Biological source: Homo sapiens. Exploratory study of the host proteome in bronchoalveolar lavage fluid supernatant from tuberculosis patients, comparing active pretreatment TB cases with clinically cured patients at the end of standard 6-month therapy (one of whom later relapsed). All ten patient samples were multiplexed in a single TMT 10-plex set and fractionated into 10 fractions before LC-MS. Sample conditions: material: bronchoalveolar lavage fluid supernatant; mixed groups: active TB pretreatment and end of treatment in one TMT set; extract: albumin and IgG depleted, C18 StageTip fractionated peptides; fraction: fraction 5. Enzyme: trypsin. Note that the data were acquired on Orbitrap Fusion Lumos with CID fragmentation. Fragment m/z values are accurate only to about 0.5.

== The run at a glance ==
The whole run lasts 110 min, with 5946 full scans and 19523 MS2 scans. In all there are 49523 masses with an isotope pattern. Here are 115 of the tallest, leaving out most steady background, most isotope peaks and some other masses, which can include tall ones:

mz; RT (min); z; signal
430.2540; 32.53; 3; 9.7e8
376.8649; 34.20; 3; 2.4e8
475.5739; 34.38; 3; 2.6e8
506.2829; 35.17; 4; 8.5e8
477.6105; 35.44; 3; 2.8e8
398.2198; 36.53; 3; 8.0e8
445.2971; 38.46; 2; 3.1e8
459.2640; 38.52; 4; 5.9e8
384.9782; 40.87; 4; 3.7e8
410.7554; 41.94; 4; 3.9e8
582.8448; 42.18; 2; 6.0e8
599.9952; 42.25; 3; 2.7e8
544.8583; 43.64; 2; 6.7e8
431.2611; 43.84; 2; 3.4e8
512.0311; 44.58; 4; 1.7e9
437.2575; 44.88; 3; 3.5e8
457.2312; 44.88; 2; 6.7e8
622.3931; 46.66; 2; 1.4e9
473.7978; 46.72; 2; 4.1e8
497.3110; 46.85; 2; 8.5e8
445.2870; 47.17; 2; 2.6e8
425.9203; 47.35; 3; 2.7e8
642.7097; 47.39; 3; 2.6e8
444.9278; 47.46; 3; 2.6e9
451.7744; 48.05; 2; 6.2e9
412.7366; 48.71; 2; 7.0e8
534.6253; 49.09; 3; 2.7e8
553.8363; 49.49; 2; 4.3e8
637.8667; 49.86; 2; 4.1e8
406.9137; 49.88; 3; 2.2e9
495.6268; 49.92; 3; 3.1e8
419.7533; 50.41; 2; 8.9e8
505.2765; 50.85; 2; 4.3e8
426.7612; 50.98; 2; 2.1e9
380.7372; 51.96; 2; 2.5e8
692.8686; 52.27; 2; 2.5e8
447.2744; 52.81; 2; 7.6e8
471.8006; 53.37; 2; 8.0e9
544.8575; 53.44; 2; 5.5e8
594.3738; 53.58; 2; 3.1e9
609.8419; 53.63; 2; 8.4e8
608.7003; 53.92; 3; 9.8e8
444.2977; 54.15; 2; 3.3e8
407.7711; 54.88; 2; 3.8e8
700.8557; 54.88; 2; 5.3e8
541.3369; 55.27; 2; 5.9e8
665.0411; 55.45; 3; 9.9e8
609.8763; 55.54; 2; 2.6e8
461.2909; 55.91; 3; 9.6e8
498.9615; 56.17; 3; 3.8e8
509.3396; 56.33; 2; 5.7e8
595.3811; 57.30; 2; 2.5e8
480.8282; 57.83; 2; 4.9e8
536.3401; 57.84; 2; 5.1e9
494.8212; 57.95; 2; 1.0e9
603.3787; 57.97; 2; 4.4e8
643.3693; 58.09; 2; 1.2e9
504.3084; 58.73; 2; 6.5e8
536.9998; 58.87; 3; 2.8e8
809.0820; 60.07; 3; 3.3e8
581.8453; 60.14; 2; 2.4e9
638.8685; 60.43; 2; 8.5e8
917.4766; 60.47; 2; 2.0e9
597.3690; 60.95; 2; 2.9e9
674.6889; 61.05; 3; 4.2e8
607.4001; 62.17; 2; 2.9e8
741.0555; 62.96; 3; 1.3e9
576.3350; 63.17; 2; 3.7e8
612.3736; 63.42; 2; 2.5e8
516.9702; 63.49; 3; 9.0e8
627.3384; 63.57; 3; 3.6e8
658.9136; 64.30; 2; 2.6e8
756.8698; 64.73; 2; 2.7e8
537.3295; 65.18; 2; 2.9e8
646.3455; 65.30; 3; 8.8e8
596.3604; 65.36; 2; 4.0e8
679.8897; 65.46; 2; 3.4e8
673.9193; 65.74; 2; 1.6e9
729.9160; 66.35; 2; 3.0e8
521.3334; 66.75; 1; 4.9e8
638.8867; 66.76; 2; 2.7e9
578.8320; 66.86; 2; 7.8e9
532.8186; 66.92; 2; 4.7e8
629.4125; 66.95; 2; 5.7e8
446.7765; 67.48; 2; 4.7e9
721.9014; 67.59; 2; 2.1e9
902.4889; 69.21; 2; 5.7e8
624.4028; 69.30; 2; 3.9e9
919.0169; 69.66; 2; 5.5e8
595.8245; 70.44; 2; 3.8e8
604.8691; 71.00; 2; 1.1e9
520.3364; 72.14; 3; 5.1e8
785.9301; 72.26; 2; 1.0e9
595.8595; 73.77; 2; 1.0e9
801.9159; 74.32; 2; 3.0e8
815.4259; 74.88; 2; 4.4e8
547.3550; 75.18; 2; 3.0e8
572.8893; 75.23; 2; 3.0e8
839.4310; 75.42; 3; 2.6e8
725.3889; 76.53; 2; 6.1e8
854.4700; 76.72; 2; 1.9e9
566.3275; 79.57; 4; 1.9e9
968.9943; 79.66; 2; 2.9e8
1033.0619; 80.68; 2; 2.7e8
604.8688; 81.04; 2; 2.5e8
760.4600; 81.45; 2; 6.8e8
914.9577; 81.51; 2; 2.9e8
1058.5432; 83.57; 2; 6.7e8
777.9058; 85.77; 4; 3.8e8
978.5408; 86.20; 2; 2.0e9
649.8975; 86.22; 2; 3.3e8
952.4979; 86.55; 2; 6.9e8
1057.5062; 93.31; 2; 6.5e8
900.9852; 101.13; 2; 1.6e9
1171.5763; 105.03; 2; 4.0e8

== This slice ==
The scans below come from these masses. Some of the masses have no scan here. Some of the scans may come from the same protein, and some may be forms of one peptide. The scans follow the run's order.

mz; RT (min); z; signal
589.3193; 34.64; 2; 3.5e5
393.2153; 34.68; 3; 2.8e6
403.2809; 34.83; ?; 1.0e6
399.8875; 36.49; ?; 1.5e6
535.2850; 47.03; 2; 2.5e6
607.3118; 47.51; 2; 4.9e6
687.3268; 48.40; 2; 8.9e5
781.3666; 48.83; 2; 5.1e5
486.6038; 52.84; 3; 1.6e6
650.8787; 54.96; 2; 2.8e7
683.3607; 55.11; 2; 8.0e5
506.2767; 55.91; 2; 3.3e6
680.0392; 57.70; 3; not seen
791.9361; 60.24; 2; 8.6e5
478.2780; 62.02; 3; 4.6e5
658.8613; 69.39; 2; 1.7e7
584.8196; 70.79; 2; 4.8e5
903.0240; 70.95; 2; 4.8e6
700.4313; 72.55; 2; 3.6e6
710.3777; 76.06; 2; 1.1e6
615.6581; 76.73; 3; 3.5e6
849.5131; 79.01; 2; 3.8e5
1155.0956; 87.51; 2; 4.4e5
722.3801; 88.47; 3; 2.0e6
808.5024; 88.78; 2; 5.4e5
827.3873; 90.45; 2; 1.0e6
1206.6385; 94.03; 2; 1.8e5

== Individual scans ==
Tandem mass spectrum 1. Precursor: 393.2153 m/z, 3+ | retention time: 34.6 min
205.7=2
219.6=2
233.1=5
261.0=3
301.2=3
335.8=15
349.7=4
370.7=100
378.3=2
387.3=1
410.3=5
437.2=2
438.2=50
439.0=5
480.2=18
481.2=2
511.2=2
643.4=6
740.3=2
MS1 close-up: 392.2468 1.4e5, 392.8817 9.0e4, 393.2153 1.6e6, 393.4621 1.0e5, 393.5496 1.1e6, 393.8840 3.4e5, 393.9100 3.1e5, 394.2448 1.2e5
Fragment ions: 480.2 [y4], 643.4 [y5], 740.3 [y6], 370.7 [y6^2+], 301.2 [b1], 438.2 [b2], 349.7 [b4^2+], 378.3 [b5^2+], 410.3 [a2], 439.0 [b2 13C], 481.2 [y4 13C]
Peptide: [TMT6plex]-AHPYGFTR
Match probability: 0.99
Protein: Alpha-amylase 1A (AMY1A, P0DUB6) (or a close relative)

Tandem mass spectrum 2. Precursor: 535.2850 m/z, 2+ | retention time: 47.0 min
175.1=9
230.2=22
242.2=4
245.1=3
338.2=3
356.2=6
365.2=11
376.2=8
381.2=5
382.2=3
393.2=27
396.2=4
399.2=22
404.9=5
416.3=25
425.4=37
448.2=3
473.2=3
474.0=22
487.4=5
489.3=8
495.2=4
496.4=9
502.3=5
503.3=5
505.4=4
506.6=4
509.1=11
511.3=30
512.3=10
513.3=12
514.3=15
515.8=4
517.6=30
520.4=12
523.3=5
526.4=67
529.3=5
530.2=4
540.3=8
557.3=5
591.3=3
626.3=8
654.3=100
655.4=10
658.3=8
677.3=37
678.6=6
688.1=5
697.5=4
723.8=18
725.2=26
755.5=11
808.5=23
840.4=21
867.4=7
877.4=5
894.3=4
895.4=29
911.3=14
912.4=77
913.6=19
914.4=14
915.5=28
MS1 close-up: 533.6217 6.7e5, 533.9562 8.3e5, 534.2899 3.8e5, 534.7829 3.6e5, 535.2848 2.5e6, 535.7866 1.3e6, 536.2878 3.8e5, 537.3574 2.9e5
Fragment ions: 175.1 [y1], 416.3 [y4], 677.3 [y6], 393.2 [b1], 540.3 [b2], 654.3 [b3], 808.5 [b5], 895.4 [b6], 245.1 [y2-NH3], 399.2 [y4-NH3], 877.4 [b6-H2O], 365.2 [a1], 626.3 [a3], 867.4 [a6], 526.4 [parent-H2O^2+], 655.4 [b3 13C]
Peptide: [TMT6plex]-YFNPGSR
Match probability: 0.98
Protein: Alpha-amylase 1A (AMY1A, P0DUB6) (or a close relative)

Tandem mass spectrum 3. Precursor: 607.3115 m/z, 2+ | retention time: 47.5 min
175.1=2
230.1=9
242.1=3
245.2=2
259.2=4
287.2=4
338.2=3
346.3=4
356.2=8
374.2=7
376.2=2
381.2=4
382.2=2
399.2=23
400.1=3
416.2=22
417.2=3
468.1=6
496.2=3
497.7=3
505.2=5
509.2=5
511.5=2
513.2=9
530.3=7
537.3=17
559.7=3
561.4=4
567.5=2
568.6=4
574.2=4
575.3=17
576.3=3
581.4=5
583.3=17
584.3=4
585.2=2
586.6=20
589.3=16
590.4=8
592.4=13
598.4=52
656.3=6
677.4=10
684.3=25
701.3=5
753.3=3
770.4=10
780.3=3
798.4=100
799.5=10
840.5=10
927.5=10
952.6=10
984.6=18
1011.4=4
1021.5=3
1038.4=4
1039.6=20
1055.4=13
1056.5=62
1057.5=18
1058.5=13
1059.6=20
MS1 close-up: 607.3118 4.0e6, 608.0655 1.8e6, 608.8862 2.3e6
Against scan 2, this peptide measures about 144.05 Da heavier. The peaks in common include scan 2's y1, y4 and y6. Moved by the same mass: scan 2's b1 to 537.3 (b3 here), b2 to 684.3 (b4 here), b3 to 798.4 (b5 here), b5 to 952.6 (b7 here), b6 to 1039.6 (b8 here).
Fragment ions: 175.1 [y1], 416.2 [y4], 530.3 [y5], 677.4 [y6], 840.5 [y7], 927.5 [y8], 287.2 [b1], 374.2 [b2], 537.3 [b3], 684.3 [b4], 798.4 [b5], 952.6 [b7], 1039.6 [b8], 245.2 [y2-NH3], 399.2 [y4-NH3], 513.2 [y5-NH3], 356.2 [b2-H2O], 780.3 [b5-H2O], 1021.5 [b8-H2O], 259.2 [a1], 346.3 [a2], 509.2 [a3], 770.4 [a5], 598.4 [parent-H2O^2+], 400.1 [y4-NH3 13C], 417.2 [y4 13C], 799.5 [b5 13C]
Peptide: [TMT6plex]-GSYFNPGSR
Match probability: 0.99
Protein: Alpha-amylase 1A (AMY1A, P0DUB6) (or a close relative)

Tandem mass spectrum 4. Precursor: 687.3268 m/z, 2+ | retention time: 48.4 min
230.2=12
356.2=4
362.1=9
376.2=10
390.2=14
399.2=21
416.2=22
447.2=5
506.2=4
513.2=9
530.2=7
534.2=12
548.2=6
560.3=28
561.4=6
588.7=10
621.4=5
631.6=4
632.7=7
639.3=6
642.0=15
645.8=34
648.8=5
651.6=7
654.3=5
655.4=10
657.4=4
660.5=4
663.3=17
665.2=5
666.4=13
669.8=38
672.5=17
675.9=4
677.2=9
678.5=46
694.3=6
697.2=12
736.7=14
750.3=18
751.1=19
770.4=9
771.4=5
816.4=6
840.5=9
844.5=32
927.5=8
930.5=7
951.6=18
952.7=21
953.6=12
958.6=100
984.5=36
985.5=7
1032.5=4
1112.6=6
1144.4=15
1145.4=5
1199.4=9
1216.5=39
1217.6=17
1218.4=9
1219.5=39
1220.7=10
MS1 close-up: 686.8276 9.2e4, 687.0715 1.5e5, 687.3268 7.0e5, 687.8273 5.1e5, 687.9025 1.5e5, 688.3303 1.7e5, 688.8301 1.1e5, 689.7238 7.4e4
Against scan 3, this peptide measures about 160.03 Da heavier. Shared peaks include scan 3's y4, y5, y6, y7 and y8. Moved by the same mass: that scan's b1 to 447.2 (b2 here), b2 to 534.2 (b3 here), b3 to 697.2 (b4 here), b4 to 844.5 (b5 here), b5 to 958.6 (b6 here).
Fragment ions: 416.2 [y4], 530.2 [y5], 677.2 [y6], 840.5 [y7], 927.5 [y8], 984.5 [y9], 390.2 [b1], 447.2 [b2], 534.2 [b3], 697.2 [b4], 844.5 [b5], 958.6 [b6], 1112.6 [b8], 1199.4 [b9], 399.2 [y4-NH3], 513.2 [y5-NH3], 362.1 [a1], 506.2 [a3], 816.4 [a5], 930.5 [a6], 678.5 [parent-H2O^2+], 985.5 [y9 13C]
Peptide: [TMT6plex]-C[Carbamidomethyl]GSYFNPGSR
Match probability: 0.99
Protein: Alpha-amylase 1A (AMY1A, P0DUB6) (or a close relative)

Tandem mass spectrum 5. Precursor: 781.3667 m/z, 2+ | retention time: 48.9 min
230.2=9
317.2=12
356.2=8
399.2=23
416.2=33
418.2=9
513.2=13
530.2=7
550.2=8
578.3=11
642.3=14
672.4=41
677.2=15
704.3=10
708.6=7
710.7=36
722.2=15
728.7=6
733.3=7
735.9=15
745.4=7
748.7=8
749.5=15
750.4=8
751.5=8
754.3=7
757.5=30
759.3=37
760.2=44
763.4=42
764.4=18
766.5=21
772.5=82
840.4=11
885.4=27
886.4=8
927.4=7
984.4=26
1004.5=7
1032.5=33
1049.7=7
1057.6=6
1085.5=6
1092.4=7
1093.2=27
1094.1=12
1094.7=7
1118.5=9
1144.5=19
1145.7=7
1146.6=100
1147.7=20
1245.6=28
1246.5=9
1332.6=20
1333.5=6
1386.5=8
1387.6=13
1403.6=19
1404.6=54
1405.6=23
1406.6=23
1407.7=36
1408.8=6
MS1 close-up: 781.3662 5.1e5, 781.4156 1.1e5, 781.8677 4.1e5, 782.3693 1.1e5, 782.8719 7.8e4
Compared with scan 4, the neutral mass is about 188.08 Da heavier. Shared peaks include that scan's y4, y5, y7, y8 and y9. Moved by the same mass: scan 4's b1 to 578.3 (b3 here), b3 to 722.2 (b5 here), b4 to 885.4 (b6 here), b5 to 1032.5 (b7 here), b6 to 1146.6 (b8 here).
Fragment ions: 416.2 [y4], 530.2 [y5], 840.4 [y7], 927.4 [y8], 984.4 [y9], 1144.5 [y10], 1245.6 [y11], 317.2 [b1], 418.2 [b2], 578.3 [b3], 722.2 [b5], 885.4 [b6], 1032.5 [b7], 1146.6 [b8], 1387.6 [b11], 399.2 [y4-NH3], 513.2 [y5-NH3], 704.3 [b5-H2O], 550.2 [a3], 1004.5 [a7], 1118.5 [a8], 772.5 [parent-H2O^2+], 886.4 [b6 13C], 1145.7 [y10 13C], 1147.7 [b8 13C], 1246.5 [y11 13C]
Peptide: [TMT6plex]-STC[Carbamidomethyl]GSYFNPGSR
Match probability: 0.99
Protein: Alpha-amylase 1A (AMY1A, P0DUB6) (or a close relative)

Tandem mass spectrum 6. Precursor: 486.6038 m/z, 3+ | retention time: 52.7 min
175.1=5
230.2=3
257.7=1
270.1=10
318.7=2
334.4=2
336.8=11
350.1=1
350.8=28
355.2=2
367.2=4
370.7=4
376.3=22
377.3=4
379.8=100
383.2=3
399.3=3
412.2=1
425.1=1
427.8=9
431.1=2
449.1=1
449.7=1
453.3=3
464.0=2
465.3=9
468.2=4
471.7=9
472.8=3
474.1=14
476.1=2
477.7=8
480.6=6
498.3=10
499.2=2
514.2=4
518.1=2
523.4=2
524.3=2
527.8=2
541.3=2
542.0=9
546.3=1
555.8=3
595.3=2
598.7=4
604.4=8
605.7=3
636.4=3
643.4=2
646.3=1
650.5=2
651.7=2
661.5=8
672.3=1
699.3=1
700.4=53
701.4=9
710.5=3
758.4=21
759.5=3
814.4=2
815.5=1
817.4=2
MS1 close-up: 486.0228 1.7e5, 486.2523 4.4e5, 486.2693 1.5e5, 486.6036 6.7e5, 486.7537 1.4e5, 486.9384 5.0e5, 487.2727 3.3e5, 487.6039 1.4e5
Fragment ions: 376.3 [y1], 604.4 [y3], 661.5 [y4], 758.4 [y5], 379.8 [y5^2+], 367.2 [b1], 514.2 [b2], 700.4 [b3], 350.8 [b3^2+], 399.3 [b4^2+], 427.8 [b5^2+], 542.0 [b7^2+], 370.7 [y5-H2O^2+], 377.3 [y1 13C], 701.4 [b3 13C], 759.5 [y5 13C]
Peptide: [TMT6plex]-HM[Oxidation]WPGDIK[TMT6plex]
Match probability: 0.98
Protein: Alpha-amylase 1A (AMY1A, P0DUB6) (or a close relative)

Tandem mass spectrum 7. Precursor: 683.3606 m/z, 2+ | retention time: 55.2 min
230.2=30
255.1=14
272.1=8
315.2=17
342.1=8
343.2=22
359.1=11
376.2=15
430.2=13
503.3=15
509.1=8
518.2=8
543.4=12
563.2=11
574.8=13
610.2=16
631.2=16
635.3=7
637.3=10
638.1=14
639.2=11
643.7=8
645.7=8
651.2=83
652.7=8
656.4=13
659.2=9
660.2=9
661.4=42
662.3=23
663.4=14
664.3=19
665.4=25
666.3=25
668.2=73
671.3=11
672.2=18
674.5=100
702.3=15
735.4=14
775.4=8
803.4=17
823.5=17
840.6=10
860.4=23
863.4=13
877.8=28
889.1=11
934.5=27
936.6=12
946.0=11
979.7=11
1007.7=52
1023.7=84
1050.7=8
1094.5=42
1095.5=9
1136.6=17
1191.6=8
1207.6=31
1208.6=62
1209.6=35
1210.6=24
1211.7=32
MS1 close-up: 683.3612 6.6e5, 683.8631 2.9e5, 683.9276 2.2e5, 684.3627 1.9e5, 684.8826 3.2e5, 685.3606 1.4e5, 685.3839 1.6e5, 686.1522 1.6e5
Fragment ions: 272.1 [y2], 563.2 [y5], 664.3 [y6], 735.4 [y7], 863.4 [y8], 1023.7 [y9], 343.2 [b1], 503.3 [b2], 631.2 [b3], 702.3 [b4], 803.4 [b5], 860.4 [b6], 1007.7 [b7], 1094.5 [b8], 1191.6 [b9], 255.1 [y2-NH3], 342.1 [y3-NH3], 315.2 [a1], 775.4 [a5], 674.5 [parent-H2O^2+], 1095.5 [b8 13C]
Peptide: [TMT6plex]-IC[Carbamidomethyl]QATGFSPR
Match probability: 0.99
Protein: Immunoglobulin heavy constant mu (IGHM, P01871) (or a close relative)

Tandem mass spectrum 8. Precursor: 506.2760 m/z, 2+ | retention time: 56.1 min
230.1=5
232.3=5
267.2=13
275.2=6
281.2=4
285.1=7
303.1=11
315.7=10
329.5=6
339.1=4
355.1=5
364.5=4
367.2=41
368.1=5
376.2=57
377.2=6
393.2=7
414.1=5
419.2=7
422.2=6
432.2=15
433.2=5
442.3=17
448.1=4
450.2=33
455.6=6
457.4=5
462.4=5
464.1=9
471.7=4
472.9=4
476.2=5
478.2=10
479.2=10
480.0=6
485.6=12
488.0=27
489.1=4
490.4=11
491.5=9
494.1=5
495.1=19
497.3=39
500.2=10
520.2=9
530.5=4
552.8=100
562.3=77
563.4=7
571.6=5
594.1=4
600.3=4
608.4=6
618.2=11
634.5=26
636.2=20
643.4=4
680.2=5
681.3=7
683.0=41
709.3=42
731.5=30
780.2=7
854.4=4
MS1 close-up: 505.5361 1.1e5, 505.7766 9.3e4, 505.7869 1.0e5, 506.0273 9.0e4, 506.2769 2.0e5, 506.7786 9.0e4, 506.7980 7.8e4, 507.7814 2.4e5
Fragment ions: 376.2 [y1], 562.3 [y2], 709.3 [y3], 419.2 [y5^2+], 303.1 [b4], 450.2 [b5], 636.2 [b6], 285.1 [b4-H2O], 432.2 [b5-H2O], 618.2 [b6-H2O], 497.3 [parent-H2O^2+], 377.2 [y1 13C], 433.2 [b5-H2O 13C], 563.4 [y2 13C]
Peptide: SSGAFWK[TMT6plex]
Match probability: 0.99
Protein: Zinc-alpha-2-glycoprotein (AZGP1, P25311)

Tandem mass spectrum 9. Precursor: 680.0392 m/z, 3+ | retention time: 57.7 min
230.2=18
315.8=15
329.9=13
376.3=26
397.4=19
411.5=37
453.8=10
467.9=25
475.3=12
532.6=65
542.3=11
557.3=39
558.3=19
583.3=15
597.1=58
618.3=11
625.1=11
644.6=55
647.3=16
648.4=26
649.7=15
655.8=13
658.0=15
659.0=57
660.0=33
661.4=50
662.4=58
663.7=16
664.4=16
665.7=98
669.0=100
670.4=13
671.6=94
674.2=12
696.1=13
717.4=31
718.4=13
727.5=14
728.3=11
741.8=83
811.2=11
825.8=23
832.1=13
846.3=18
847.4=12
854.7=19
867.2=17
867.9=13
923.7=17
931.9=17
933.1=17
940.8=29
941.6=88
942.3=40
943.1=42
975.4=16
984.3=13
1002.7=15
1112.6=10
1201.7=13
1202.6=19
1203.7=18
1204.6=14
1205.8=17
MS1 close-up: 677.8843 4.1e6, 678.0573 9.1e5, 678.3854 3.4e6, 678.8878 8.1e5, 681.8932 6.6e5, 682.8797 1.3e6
Fragment ions: 557.3 [y5], 717.4 [y6], 846.3 [y7], 975.4 [y8], 329.9 [b2^2+], 411.5 [b3^2+], 467.9 [b4^2+], 532.6 [b5^2+], 597.1 [b6^2+], 661.4 [b7^2+], 741.8 [b8^2+], 825.8 [b10^2+], 867.2 [b11-H2O^2+], 923.7 [b12-H2O^2+], 674.2 [parent-H2O^3+], 558.3 [y5 13C], 718.4 [y6 13C], 847.4 [y7 13C]
Peptide: [TMT6plex]-K[TMT6plex]AYLEEEC[Carbamidomethyl]PATLR
Match probability: 0.99
Protein: Zinc-alpha-2-glycoprotein (AZGP1, P25311)

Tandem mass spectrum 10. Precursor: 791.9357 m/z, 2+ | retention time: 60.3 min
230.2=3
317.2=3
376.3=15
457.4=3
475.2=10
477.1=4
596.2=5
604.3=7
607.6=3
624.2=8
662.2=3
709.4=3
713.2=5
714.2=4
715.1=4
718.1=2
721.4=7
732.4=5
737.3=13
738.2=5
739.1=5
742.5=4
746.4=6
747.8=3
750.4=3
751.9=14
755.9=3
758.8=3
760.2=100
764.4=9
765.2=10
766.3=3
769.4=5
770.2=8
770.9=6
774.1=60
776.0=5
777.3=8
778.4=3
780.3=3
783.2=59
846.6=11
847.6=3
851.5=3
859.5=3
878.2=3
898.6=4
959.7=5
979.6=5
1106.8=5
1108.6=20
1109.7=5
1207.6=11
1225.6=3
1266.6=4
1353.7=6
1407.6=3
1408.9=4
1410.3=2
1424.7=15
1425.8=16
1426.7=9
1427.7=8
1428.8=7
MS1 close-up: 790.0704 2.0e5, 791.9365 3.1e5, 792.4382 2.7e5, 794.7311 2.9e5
Fragment ions: 376.3 [y1], 475.2 [y2], 604.3 [y3], 732.4 [y4], 846.6 [y5], 959.7 [y6], 1106.8 [y7], 1266.6 [y8], 317.2 [b1], 477.1 [b2], 624.2 [b3], 737.3 [b4], 851.5 [b5], 979.6 [b6], 1108.6 [b7], 1207.6 [b8], 457.4 [y2-H2O], 596.2 [a3], 709.4 [a4], 783.2 [parent-H2O^2+], 738.2 [b4 13C], 847.6 [y5 13C], 1109.7 [b7 13C]
Peptide: [TMT6plex]-SC[Carbamidomethyl]FINQEVK[TMT6plex]
Match probability: 0.99
Protein: Ubiquitin carboxyl-terminal hydrolase 14 (USP14, P54578)

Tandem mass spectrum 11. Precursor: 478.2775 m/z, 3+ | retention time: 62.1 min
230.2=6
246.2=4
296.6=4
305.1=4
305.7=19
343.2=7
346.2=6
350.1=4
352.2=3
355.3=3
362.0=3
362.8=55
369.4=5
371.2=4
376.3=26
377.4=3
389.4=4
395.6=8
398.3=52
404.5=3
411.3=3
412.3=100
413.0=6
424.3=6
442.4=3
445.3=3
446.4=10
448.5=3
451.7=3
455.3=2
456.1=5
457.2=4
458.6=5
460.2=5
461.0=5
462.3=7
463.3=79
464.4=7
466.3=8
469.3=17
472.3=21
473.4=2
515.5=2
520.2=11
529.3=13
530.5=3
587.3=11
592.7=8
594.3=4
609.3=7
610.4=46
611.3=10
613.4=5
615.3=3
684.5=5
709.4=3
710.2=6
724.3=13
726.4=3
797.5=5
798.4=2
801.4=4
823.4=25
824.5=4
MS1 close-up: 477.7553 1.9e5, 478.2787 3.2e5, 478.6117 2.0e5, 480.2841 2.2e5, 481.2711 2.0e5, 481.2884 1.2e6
Fragment ions: 376.3 [y1], 463.3 [y2], 610.4 [y3], 709.4 [y4], 355.3 [y4^2+], 609.3 [b3], 724.3 [b4], 362.8 [b4^2+], 823.4 [b5], 412.3 [b5^2+], 529.3 [b7^2+], 462.3 [b2-H2O], 520.2 [b7-H2O^2+], 472.3 [parent-H2O^3+], 377.4 [y1 13C], 464.4 [y2 13C], 611.3 [y3 13C]
Peptide: [TMT6plex]-HLEDVFSK[TMT6plex]
Match probability: 0.99
Protein: Beta-Ala-His dipeptidase (CNDP1, Q96KN2)

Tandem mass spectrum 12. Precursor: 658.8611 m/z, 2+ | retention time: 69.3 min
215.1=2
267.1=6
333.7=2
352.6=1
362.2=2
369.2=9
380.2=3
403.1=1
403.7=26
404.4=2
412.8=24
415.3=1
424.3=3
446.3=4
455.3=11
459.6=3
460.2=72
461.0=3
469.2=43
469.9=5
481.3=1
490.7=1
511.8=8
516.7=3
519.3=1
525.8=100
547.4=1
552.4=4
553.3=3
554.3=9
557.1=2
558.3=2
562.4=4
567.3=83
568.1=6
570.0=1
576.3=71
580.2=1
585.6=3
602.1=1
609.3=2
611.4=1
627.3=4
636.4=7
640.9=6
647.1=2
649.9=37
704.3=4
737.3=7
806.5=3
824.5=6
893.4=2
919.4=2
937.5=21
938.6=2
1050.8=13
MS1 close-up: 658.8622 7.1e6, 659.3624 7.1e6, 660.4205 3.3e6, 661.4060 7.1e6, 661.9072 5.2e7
Fragment ions: 267.1 [y2], 380.2 [y3], 424.3 [b2], 481.3 [b3], 552.4 [b4], 609.3 [b5], 737.3 [b7], 369.2 [b7^2+], 824.5 [b8], 412.8 [b8^2+], 937.5 [b9], 469.2 [b9^2+], 1050.8 [b10], 525.8 [b10^2+], 576.3 [b11^2+], 362.2 [y3-H2O], 562.4 [y5-H2O], 806.5 [b8-H2O], 403.7 [b8-H2O^2+], 919.4 [b9-H2O], 649.9 [parent-H2O^2+], 938.6 [b9 13C]
Peptide: [TMT6plex]-GHGAGGASILTF
Match probability: 0.99
Protein: Alpha-amylase 1A (AMY1A, P0DUB6) (or a close relative)

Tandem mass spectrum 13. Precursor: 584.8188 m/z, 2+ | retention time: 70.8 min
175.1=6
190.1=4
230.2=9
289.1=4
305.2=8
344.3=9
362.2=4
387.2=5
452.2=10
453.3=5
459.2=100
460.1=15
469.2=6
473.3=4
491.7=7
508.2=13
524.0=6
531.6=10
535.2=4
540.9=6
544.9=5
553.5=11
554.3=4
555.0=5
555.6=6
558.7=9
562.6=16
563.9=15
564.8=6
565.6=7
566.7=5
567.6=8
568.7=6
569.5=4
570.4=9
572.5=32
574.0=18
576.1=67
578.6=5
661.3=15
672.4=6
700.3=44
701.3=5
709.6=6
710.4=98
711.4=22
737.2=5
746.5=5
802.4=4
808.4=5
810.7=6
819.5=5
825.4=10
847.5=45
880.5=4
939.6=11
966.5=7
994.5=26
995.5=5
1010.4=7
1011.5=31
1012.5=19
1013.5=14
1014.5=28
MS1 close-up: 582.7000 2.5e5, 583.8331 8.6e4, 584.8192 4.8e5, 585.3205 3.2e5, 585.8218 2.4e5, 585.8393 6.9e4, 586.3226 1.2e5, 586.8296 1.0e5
Fragment ions: 175.1 [y1], 469.2 [y3], 710.4 [y5], 825.4 [y6], 344.3 [b1], 459.2 [b2], 700.3 [b4], 847.5 [b5], 994.5 [b6], 305.2 [y2-NH3], 452.2 [y3-NH3], 808.4 [y6-NH3], 672.4 [a4], 819.5 [a5], 576.1 [parent-H2O^2+], 460.1 [b2 13C], 701.3 [b4 13C], 711.4 [y5 13C], 995.5 [b6 13C]
Peptide: [TMT6plex]-NDLQFFR
Match probability: 0.99
Protein: Zinc-alpha-2-glycoprotein (AZGP1, P25311)

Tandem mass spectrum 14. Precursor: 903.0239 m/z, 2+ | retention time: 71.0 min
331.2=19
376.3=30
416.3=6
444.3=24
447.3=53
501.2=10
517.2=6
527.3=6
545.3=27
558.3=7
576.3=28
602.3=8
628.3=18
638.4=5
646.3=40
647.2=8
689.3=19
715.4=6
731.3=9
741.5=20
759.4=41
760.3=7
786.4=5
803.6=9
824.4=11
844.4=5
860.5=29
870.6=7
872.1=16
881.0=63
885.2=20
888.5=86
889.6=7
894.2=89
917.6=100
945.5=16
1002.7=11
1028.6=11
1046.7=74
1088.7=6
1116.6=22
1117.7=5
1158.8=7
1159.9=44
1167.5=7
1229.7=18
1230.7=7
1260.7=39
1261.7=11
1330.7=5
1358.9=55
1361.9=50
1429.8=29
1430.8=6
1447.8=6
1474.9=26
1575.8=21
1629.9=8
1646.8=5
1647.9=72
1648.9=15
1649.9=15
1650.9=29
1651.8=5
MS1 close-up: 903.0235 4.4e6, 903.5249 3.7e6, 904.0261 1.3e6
Fragment ions: 376.3 [y1], 447.3 [y2], 576.3 [y3], 689.3 [y4], 803.6 [y5], 860.5 [y6], 917.6 [y7], 1046.7 [y8], 1159.9 [y9], 1260.7 [y10], 1361.9 [y11], 1474.9 [y12], 331.2 [b1], 444.3 [b2], 545.3 [b3], 646.3 [b4], 759.4 [b5], 888.5 [b6], 945.5 [b7], 1116.6 [b9], 1229.7 [b10], 1358.9 [b11], 1429.8 [b12], 558.3 [y3-H2O], 786.4 [y5-NH3], 1028.6 [y8-H2O], 527.3 [b3-H2O], 628.3 [b4-H2O], 741.5 [b5-H2O], 870.6 [b6-H2O], 416.3 [a2], 517.2 [a3], 1088.7 [a9], 1330.7 [a11], 894.2 [parent-H2O^2+], 647.2 [b4 13C], 760.3 [b5 13C], 889.6 [b6 13C], 1117.7 [b9 13C], 1230.7 [b10 13C], 1261.7 [y10 13C], 1430.8 [b12 13C]
Peptide: [TMT6plex]-TLTTLEGGNLEAK[TMT6plex]
Match probability: 0.99
Protein: Lipocalin-1 (LCN1, P31025)

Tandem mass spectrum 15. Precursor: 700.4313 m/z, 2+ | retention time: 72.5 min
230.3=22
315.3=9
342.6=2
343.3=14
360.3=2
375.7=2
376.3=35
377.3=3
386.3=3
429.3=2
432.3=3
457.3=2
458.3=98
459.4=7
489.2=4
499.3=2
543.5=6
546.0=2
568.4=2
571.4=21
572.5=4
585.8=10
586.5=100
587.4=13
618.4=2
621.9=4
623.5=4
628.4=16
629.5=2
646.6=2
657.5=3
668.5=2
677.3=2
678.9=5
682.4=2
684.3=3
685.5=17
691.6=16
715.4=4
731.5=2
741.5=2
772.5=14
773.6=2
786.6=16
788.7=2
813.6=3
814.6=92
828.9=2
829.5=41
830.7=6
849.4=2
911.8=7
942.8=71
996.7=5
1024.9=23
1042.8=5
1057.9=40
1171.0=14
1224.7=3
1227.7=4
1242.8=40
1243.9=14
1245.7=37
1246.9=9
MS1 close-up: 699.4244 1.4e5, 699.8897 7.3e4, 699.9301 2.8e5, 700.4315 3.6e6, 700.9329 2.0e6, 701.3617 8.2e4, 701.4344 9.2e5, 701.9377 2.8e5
Fragment ions: 376.3 [y1], 586.5 [y3], 715.4 [y4], 772.5 [y5], 829.5 [y6], 942.8 [y7], 1057.9 [y8], 343.3 [b1], 458.3 [b2], 571.4 [b3], 628.4 [b4], 685.5 [b5], 814.6 [b6], 568.4 [y3-H2O], 668.5 [b5-NH3], 315.3 [a1], 543.5 [a3], 657.5 [a5], 786.6 [a6], 996.7 [a8], 691.6 [parent-H2O^2+], 377.3 [y1 13C], 459.4 [b2 13C], 572.5 [b3 13C], 587.4 [y3 13C], 629.5 [b4 13C], 773.6 [y5 13C], 830.7 [y6 13C]
Peptide: [TMT6plex]-IDLGGEPIK[TMT6plex]
Match probability: 0.99
Protein: Alpha-amylase 1A (AMY1A, P0DUB6) (or a close relative)

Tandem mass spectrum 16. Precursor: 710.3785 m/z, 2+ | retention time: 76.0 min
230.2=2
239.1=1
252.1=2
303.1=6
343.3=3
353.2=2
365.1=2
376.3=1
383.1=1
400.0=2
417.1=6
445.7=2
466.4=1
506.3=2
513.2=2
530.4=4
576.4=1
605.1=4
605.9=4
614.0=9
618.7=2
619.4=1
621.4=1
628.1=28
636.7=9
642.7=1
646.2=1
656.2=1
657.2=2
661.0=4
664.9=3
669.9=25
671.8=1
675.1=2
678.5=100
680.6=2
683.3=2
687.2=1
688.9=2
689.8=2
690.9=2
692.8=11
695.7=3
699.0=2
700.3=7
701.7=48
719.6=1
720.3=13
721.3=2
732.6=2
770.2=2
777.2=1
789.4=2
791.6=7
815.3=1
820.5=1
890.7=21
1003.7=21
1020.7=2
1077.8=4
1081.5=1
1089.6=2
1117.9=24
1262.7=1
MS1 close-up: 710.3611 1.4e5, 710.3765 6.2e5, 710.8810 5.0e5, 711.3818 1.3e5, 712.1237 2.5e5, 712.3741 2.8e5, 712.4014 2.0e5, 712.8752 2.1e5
Fragment ions: 303.1 [y2], 417.1 [y3], 530.4 [y4], 700.3 [y6], 343.3 [b1], 506.3 [b2], 720.3 [b4], 791.6 [b5], 890.7 [b6], 1003.7 [b7], 1117.9 [b8], 628.1 [b9^2+], 701.7 [parent-H2O^2+], 721.3 [b4 13C]
Peptide: [TMT6plex]-IYVDAVINHM[Oxidation]
Match probability: 0.99
Protein: Alpha-amylase 1A (AMY1A, P0DUB6) (or a close relative)

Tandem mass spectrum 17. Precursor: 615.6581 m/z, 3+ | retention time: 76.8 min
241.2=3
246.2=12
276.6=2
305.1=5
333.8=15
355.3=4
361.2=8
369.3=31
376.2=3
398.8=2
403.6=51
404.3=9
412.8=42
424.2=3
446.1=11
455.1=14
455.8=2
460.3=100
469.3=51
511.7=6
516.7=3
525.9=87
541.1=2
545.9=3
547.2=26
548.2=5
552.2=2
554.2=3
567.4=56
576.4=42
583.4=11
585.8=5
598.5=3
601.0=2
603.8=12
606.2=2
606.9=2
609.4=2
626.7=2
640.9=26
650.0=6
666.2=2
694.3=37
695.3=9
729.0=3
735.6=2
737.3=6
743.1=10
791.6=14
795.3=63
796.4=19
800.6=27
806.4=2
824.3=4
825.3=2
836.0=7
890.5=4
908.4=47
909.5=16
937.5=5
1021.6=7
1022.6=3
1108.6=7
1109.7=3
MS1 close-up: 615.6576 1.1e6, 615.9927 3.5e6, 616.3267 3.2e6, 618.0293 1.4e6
Compared with scan 12, the neutral mass is about 528.24 Da heavier. The peaks in common include that scan's b7, b7^2+, b8, b8^2+, b9, b9^2+, b10^2+ and b11^2+. Moved by the same mass: scan 12's y2 to 795.3 (y6 here), y3 to 908.4 (y7 here).
Fragment ions: 246.2 [y2], 361.2 [y3], 547.2 [y4], 694.3 [y5], 795.3 [y6], 908.4 [y7], 1021.6 [y8], 1108.6 [y9], 424.2 [b2], 241.2 [b3^2+], 552.2 [b4], 276.6 [b4^2+], 609.4 [b5], 305.1 [b5^2+], 666.2 [b6], 333.8 [b6^2+], 737.3 [b7], 369.3 [b7^2+], 824.3 [b8], 412.8 [b8^2+], 937.5 [b9], 469.3 [b9^2+], 525.9 [b10^2+], 576.4 [b11^2+], 650.0 [b12^2+], 743.1 [b13^2+], 800.6 [b14^2+], 836.0 [b15^2+], 890.5 [y7-H2O], 806.4 [b8-H2O], 403.6 [b8-H2O^2+], 460.3 [b9-H2O^2+], 567.4 [b11-H2O^2+], 640.9 [b12-H2O^2+], 791.6 [b14-H2O^2+], 548.2 [y4 13C], 695.3 [y5 13C], 796.4 [y6 13C], 825.3 [b8 13C], 909.5 [y7 13C], 1022.6 [y8 13C], 1109.7 [y9 13C]
Peptide: [TMT6plex]-GHGAGGASILTFWDAR
Match probability: 0.99
Protein: Alpha-amylase 1A (AMY1A, P0DUB6) (or a close relative)

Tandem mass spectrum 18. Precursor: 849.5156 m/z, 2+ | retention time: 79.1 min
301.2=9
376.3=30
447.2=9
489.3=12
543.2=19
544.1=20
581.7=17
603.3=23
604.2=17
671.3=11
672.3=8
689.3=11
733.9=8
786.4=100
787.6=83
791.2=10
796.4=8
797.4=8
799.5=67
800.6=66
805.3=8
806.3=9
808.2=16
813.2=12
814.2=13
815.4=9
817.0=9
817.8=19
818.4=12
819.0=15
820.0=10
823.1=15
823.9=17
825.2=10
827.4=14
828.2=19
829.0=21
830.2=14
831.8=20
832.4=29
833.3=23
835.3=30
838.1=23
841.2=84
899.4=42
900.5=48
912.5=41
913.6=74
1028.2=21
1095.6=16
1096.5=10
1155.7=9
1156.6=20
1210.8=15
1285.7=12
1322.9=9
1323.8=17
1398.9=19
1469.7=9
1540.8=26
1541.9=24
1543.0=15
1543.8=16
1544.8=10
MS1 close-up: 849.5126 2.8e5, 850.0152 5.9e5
Fragment ions: 376.3 [y1], 489.3 [y2], 603.3 [y3], 799.5 [y5], 912.5 [y6], 1155.7 [y8], 301.2 [b1], 543.2 [b3], 671.3 [b4], 786.4 [b5], 899.4 [b6], 1095.6 [b8], 1096.5 [b8 13C]
Peptide: [TMT6plex]-ALEQDLPVNIK[TMT6plex]
Match probability: 0.99
Protein: Beta-Ala-His dipeptidase (CNDP1, Q96KN2)

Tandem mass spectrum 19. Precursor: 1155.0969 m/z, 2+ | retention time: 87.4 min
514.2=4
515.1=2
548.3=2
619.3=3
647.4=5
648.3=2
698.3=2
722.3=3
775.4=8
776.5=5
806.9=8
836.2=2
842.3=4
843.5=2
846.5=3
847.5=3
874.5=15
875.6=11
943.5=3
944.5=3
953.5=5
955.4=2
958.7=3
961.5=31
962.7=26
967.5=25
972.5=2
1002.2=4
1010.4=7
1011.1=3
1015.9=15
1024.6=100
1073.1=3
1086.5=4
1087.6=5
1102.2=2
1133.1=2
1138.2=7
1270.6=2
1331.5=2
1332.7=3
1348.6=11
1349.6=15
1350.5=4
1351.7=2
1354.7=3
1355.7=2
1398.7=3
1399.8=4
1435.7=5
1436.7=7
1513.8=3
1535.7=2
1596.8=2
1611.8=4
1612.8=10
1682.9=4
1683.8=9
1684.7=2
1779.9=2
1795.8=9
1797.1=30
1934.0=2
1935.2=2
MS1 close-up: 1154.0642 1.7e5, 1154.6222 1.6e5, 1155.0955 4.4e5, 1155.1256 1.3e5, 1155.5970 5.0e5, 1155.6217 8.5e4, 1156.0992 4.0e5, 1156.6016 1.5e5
Fragment ions: 514.2 [y4], 698.3 [y6], 1348.6 [y12], 1435.7 [y13], 548.3 [b4], 647.4 [b5], 775.4 [b6], 874.5 [b7], 961.5 [b8], 1398.7 [b12], 1611.8 [b14], 1682.9 [b15], 1795.8 [b16], 967.5 [b17^2+], 943.5 [b8-H2O], 944.5 [b8-NH3], 846.5 [a7], 648.3 [b5 13C], 776.5 [b6 13C]
Peptide: [TMT6plex]-GFGGVQVSPPNENVAIHNPF
Match probability: 0.99
Protein: Alpha-amylase 1A (AMY1A, P0DUB6) (or a close relative)

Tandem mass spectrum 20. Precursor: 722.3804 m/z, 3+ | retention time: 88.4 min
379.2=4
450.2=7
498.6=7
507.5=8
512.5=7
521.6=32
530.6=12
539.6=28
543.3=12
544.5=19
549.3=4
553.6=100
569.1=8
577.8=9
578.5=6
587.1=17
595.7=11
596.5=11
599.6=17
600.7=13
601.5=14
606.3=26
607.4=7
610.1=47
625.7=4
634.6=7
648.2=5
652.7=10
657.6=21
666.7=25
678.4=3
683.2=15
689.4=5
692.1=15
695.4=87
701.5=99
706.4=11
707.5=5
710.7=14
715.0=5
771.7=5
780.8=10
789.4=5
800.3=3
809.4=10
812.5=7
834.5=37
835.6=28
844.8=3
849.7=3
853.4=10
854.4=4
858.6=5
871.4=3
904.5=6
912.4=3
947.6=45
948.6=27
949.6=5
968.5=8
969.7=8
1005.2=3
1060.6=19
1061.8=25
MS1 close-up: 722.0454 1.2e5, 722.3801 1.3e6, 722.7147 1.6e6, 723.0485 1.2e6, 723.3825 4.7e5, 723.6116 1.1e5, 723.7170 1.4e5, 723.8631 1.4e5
Fragment ions: 379.2 [y3], 450.2 [y4], 549.3 [y5], 606.3 [y6], 834.5 [y8], 947.6 [y9], 1060.6 [y10], 599.6 [y11^2+], 543.3 [b3], 706.4 [b4], 853.4 [b5], 968.5 [b6], 553.6 [b7^2+], 610.1 [b8^2+], 666.7 [b9^2+], 780.8 [b11^2+], 809.4 [b12^2+], 858.6 [b13^2+], 701.5 [y7-H2O], 678.4 [a4], 607.4 [y6 13C], 707.5 [b4 13C], 854.4 [b5 13C], 948.6 [y9 13C]
Peptide: [TMT6plex]-IAEYM[Oxidation]N[Deamidated]HLIDIGVAGFR
Match probability: 0.95
Protein: Alpha-amylase 1A (AMY1A, P0DUB6) (or a close relative)

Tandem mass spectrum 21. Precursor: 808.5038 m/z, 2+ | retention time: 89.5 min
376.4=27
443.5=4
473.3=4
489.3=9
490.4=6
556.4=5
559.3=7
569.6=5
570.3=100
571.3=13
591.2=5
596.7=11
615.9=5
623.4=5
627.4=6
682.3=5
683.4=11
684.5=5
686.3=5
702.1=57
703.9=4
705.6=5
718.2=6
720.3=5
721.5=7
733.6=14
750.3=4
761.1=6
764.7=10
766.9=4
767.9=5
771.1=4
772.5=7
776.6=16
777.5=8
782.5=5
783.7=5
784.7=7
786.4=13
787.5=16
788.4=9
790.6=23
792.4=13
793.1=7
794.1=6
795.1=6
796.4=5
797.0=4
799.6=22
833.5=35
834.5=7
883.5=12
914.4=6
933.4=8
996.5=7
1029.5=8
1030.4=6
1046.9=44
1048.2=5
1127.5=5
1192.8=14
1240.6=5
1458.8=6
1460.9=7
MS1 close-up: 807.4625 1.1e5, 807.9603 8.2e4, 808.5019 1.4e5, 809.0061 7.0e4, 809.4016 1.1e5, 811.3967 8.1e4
Fragment ions: 376.4 [y1], 473.3 [y2], 570.3 [y3], 683.4 [y4], 883.5 [y6], 1192.8 [y9], 596.7 [y9^2+], 702.1 [y11^2+], 733.6 [b7], 933.4 [b9], 1046.9 [b10], 1240.6 [b12], 786.4 [b8-H2O], 787.5 [b8-NH3], 1029.5 [b10-NH3], 799.6 [parent-H2O^2+], 571.3 [y3 13C], 684.5 [y4 13C], 788.4 [b8-NH3 13C], 1030.4 [b10-NH3 13C]
Peptide: NVPLPVIAELPPK[TMT6plex]
Match probability: 0.99
Protein: Immunoglobulin heavy constant mu (IGHM, P01871) (or a close relative)

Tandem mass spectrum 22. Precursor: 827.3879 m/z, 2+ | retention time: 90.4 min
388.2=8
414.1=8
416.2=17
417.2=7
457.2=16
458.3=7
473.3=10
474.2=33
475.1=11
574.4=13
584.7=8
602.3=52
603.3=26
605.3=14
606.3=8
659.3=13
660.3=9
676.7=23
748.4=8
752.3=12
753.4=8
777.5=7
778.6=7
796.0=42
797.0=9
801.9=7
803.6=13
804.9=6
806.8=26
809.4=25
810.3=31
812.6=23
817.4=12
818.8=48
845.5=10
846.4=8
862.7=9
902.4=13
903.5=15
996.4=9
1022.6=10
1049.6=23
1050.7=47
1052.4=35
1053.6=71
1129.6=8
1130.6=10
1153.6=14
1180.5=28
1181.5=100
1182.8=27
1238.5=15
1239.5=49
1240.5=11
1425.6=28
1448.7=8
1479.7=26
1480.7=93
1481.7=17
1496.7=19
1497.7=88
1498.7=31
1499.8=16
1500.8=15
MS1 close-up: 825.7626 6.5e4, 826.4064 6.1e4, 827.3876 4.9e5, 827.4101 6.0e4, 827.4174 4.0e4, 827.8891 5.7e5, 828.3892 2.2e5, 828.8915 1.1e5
Fragment ions: 474.2 [y4], 605.3 [y5], 752.3 [y6], 809.4 [y7], 1052.4 [y9], 1181.5 [y10], 1238.5 [y11], 416.2 [b1], 473.3 [b2], 602.3 [b3], 659.3 [b4], 845.5 [b5], 902.4 [b6], 1049.6 [b7], 1180.5 [b8], 1479.7 [b11], 457.2 [y4-NH3], 388.2 [a1], 574.4 [a3], 817.4 [a5], 417.2 [b1 13C], 475.1 [y4 13C], 603.3 [b3 13C]
Peptide: [TMT6plex]-WGEGWGFMPSDR
Match probability: 0.99
Protein: Alpha-amylase 1A (AMY1A, P0DUB6) (or a close relative)

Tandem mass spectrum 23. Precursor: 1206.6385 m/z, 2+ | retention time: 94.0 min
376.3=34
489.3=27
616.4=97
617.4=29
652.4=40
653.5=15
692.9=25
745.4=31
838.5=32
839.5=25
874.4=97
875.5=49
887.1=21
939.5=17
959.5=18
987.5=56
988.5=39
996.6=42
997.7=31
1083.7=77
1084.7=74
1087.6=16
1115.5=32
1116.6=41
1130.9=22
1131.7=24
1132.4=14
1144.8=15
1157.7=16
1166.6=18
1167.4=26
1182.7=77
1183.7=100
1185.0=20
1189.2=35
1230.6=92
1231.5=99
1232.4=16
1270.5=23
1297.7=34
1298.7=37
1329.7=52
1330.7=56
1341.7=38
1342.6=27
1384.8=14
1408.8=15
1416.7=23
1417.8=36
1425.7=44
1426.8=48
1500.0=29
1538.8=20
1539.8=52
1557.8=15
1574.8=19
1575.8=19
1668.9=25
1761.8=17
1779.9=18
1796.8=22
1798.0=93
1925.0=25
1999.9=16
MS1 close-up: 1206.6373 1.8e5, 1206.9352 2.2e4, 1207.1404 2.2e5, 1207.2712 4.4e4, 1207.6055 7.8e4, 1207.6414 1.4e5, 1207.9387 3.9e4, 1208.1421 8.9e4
Fragment ions: 376.3 [y1], 489.3 [y2], 652.4 [y3], 838.5 [y4], 939.5 [y5], 996.6 [y6], 1083.7 [y7], 1182.7 [y8], 1297.7 [y9], 1425.7 [y10], 1538.8 [y11], 1796.8 [y13], 616.4 [b4], 745.4 [b5], 874.4 [b6], 987.5 [b7], 1115.5 [b8], 1230.6 [b9], 1329.7 [b10], 1416.7 [b11], 1574.8 [b13], 1408.8 [y10-NH3], 1779.9 [y13-NH3], 1557.8 [b13-NH3], 959.5 [a7], 1087.6 [a8], 617.4 [b4 13C], 653.5 [y3 13C], 875.5 [b6 13C], 988.5 [b7 13C], 997.7 [y6 13C], 1426.8 [y10 13C], 1575.8 [b13 13C]
Peptide: [TMT6plex]-LASDEEIQDVSGTWYLK[TMT6plex]
Match probability: 0.99
Protein: Lipocalin-1 (LCN1, P31025) (or a close relative)

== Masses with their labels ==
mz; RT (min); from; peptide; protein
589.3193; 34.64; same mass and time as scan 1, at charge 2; [TMT6plex]-AHPYGFTR; AMY1A (or a close relative)
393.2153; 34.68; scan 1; [TMT6plex]-AHPYGFTR; AMY1A (or a close relative)
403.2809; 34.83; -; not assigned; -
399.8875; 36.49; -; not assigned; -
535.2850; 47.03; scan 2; [TMT6plex]-YFNPGSR; AMY1A (or a close relative)
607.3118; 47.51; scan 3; [TMT6plex]-GSYFNPGSR; AMY1A (or a close relative)
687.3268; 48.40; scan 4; [TMT6plex]-C[Carbamidomethyl]GSYFNPGSR; AMY1A (or a close relative)
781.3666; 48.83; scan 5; [TMT6plex]-STC[Carbamidomethyl]GSYFNPGSR; AMY1A (or a close relative)
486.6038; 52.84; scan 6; [TMT6plex]-HM[Oxidation]WPGDIK[TMT6plex]; AMY1A (or a close relative)
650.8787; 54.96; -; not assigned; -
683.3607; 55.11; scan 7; [TMT6plex]-IC[Carbamidomethyl]QATGFSPR; IGHM (or a close relative)
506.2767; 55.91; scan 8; SSGAFWK[TMT6plex]; AZGP1
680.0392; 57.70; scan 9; [TMT6plex]-K[TMT6plex]AYLEEEC[Carbamidomethyl]PATLR; AZGP1
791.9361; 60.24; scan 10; [TMT6plex]-SC[Carbamidomethyl]FINQEVK[TMT6plex]; USP14
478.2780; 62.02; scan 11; [TMT6plex]-HLEDVFSK[TMT6plex]; CNDP1
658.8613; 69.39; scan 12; [TMT6plex]-GHGAGGASILTF; AMY1A (or a close relative)
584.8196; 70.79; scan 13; [TMT6plex]-NDLQFFR; AZGP1
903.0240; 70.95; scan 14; [TMT6plex]-TLTTLEGGNLEAK[TMT6plex]; LCN1
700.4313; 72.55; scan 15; [TMT6plex]-IDLGGEPIK[TMT6plex]; AMY1A (or a close relative)
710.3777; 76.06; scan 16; [TMT6plex]-IYVDAVINHM[Oxidation]; AMY1A (or a close relative)
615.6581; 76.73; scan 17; [TMT6plex]-GHGAGGASILTFWDAR; AMY1A (or a close relative)
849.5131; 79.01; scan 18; [TMT6plex]-ALEQDLPVNIK[TMT6plex]; CNDP1
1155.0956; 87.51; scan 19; [TMT6plex]-GFGGVQVSPPNENVAIHNPF; AMY1A (or a close relative)
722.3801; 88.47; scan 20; [TMT6plex]-IAEYM[Oxidation]N[Deamidated]HLIDIGVAGFR; AMY1A (or a close relative)
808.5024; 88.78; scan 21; NVPLPVIAELPPK[TMT6plex]; IGHM (or a close relative)
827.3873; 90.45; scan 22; [TMT6plex]-WGEGWGFMPSDR; AMY1A (or a close relative)
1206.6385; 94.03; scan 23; [TMT6plex]-LASDEEIQDVSGTWYLK[TMT6plex]; LCN1 (or a close relative)

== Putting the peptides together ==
- Scans 1, 2, 3, 4, 5, 6, 12, 15, 16, 17, 19, 20 and 22: 13 peptides of Alpha-amylase 1A (AMY1A, P0DUB6). These scans cover residues 51-70, 108-117, 128-139, 194-210, 216-223, 250-258, 295-306, 319-334 and 345-352 of its 511 residues. Each could also come from a close relative.
- Scans 7 and 21: 2 peptides of Immunoglobulin heavy constant mu (IGHM, P01871). These scans cover residues 100-112 and 133-142 of its 474 residues. Each could also come from a close relative.
- Scans 8, 9 and 13: 3 peptides of Zinc-alpha-2-glycoprotein (AZGP1, P25311). These scans cover residues 54-60, 130-136 and 179-191 of its 298 residues.
- Scans 11 and 18: 2 peptides of Beta-Ala-His dipeptidase (CNDP1, Q96KN2). These scans cover residues 182-192 and 393-400 of its 507 residues.
- Scans 14 and 23: 2 peptides of Lipocalin-1 (LCN1, P31025). These scans cover residues 22-38 and 58-70 of its 176 residues. 1 of the peptides could also come from a close relative.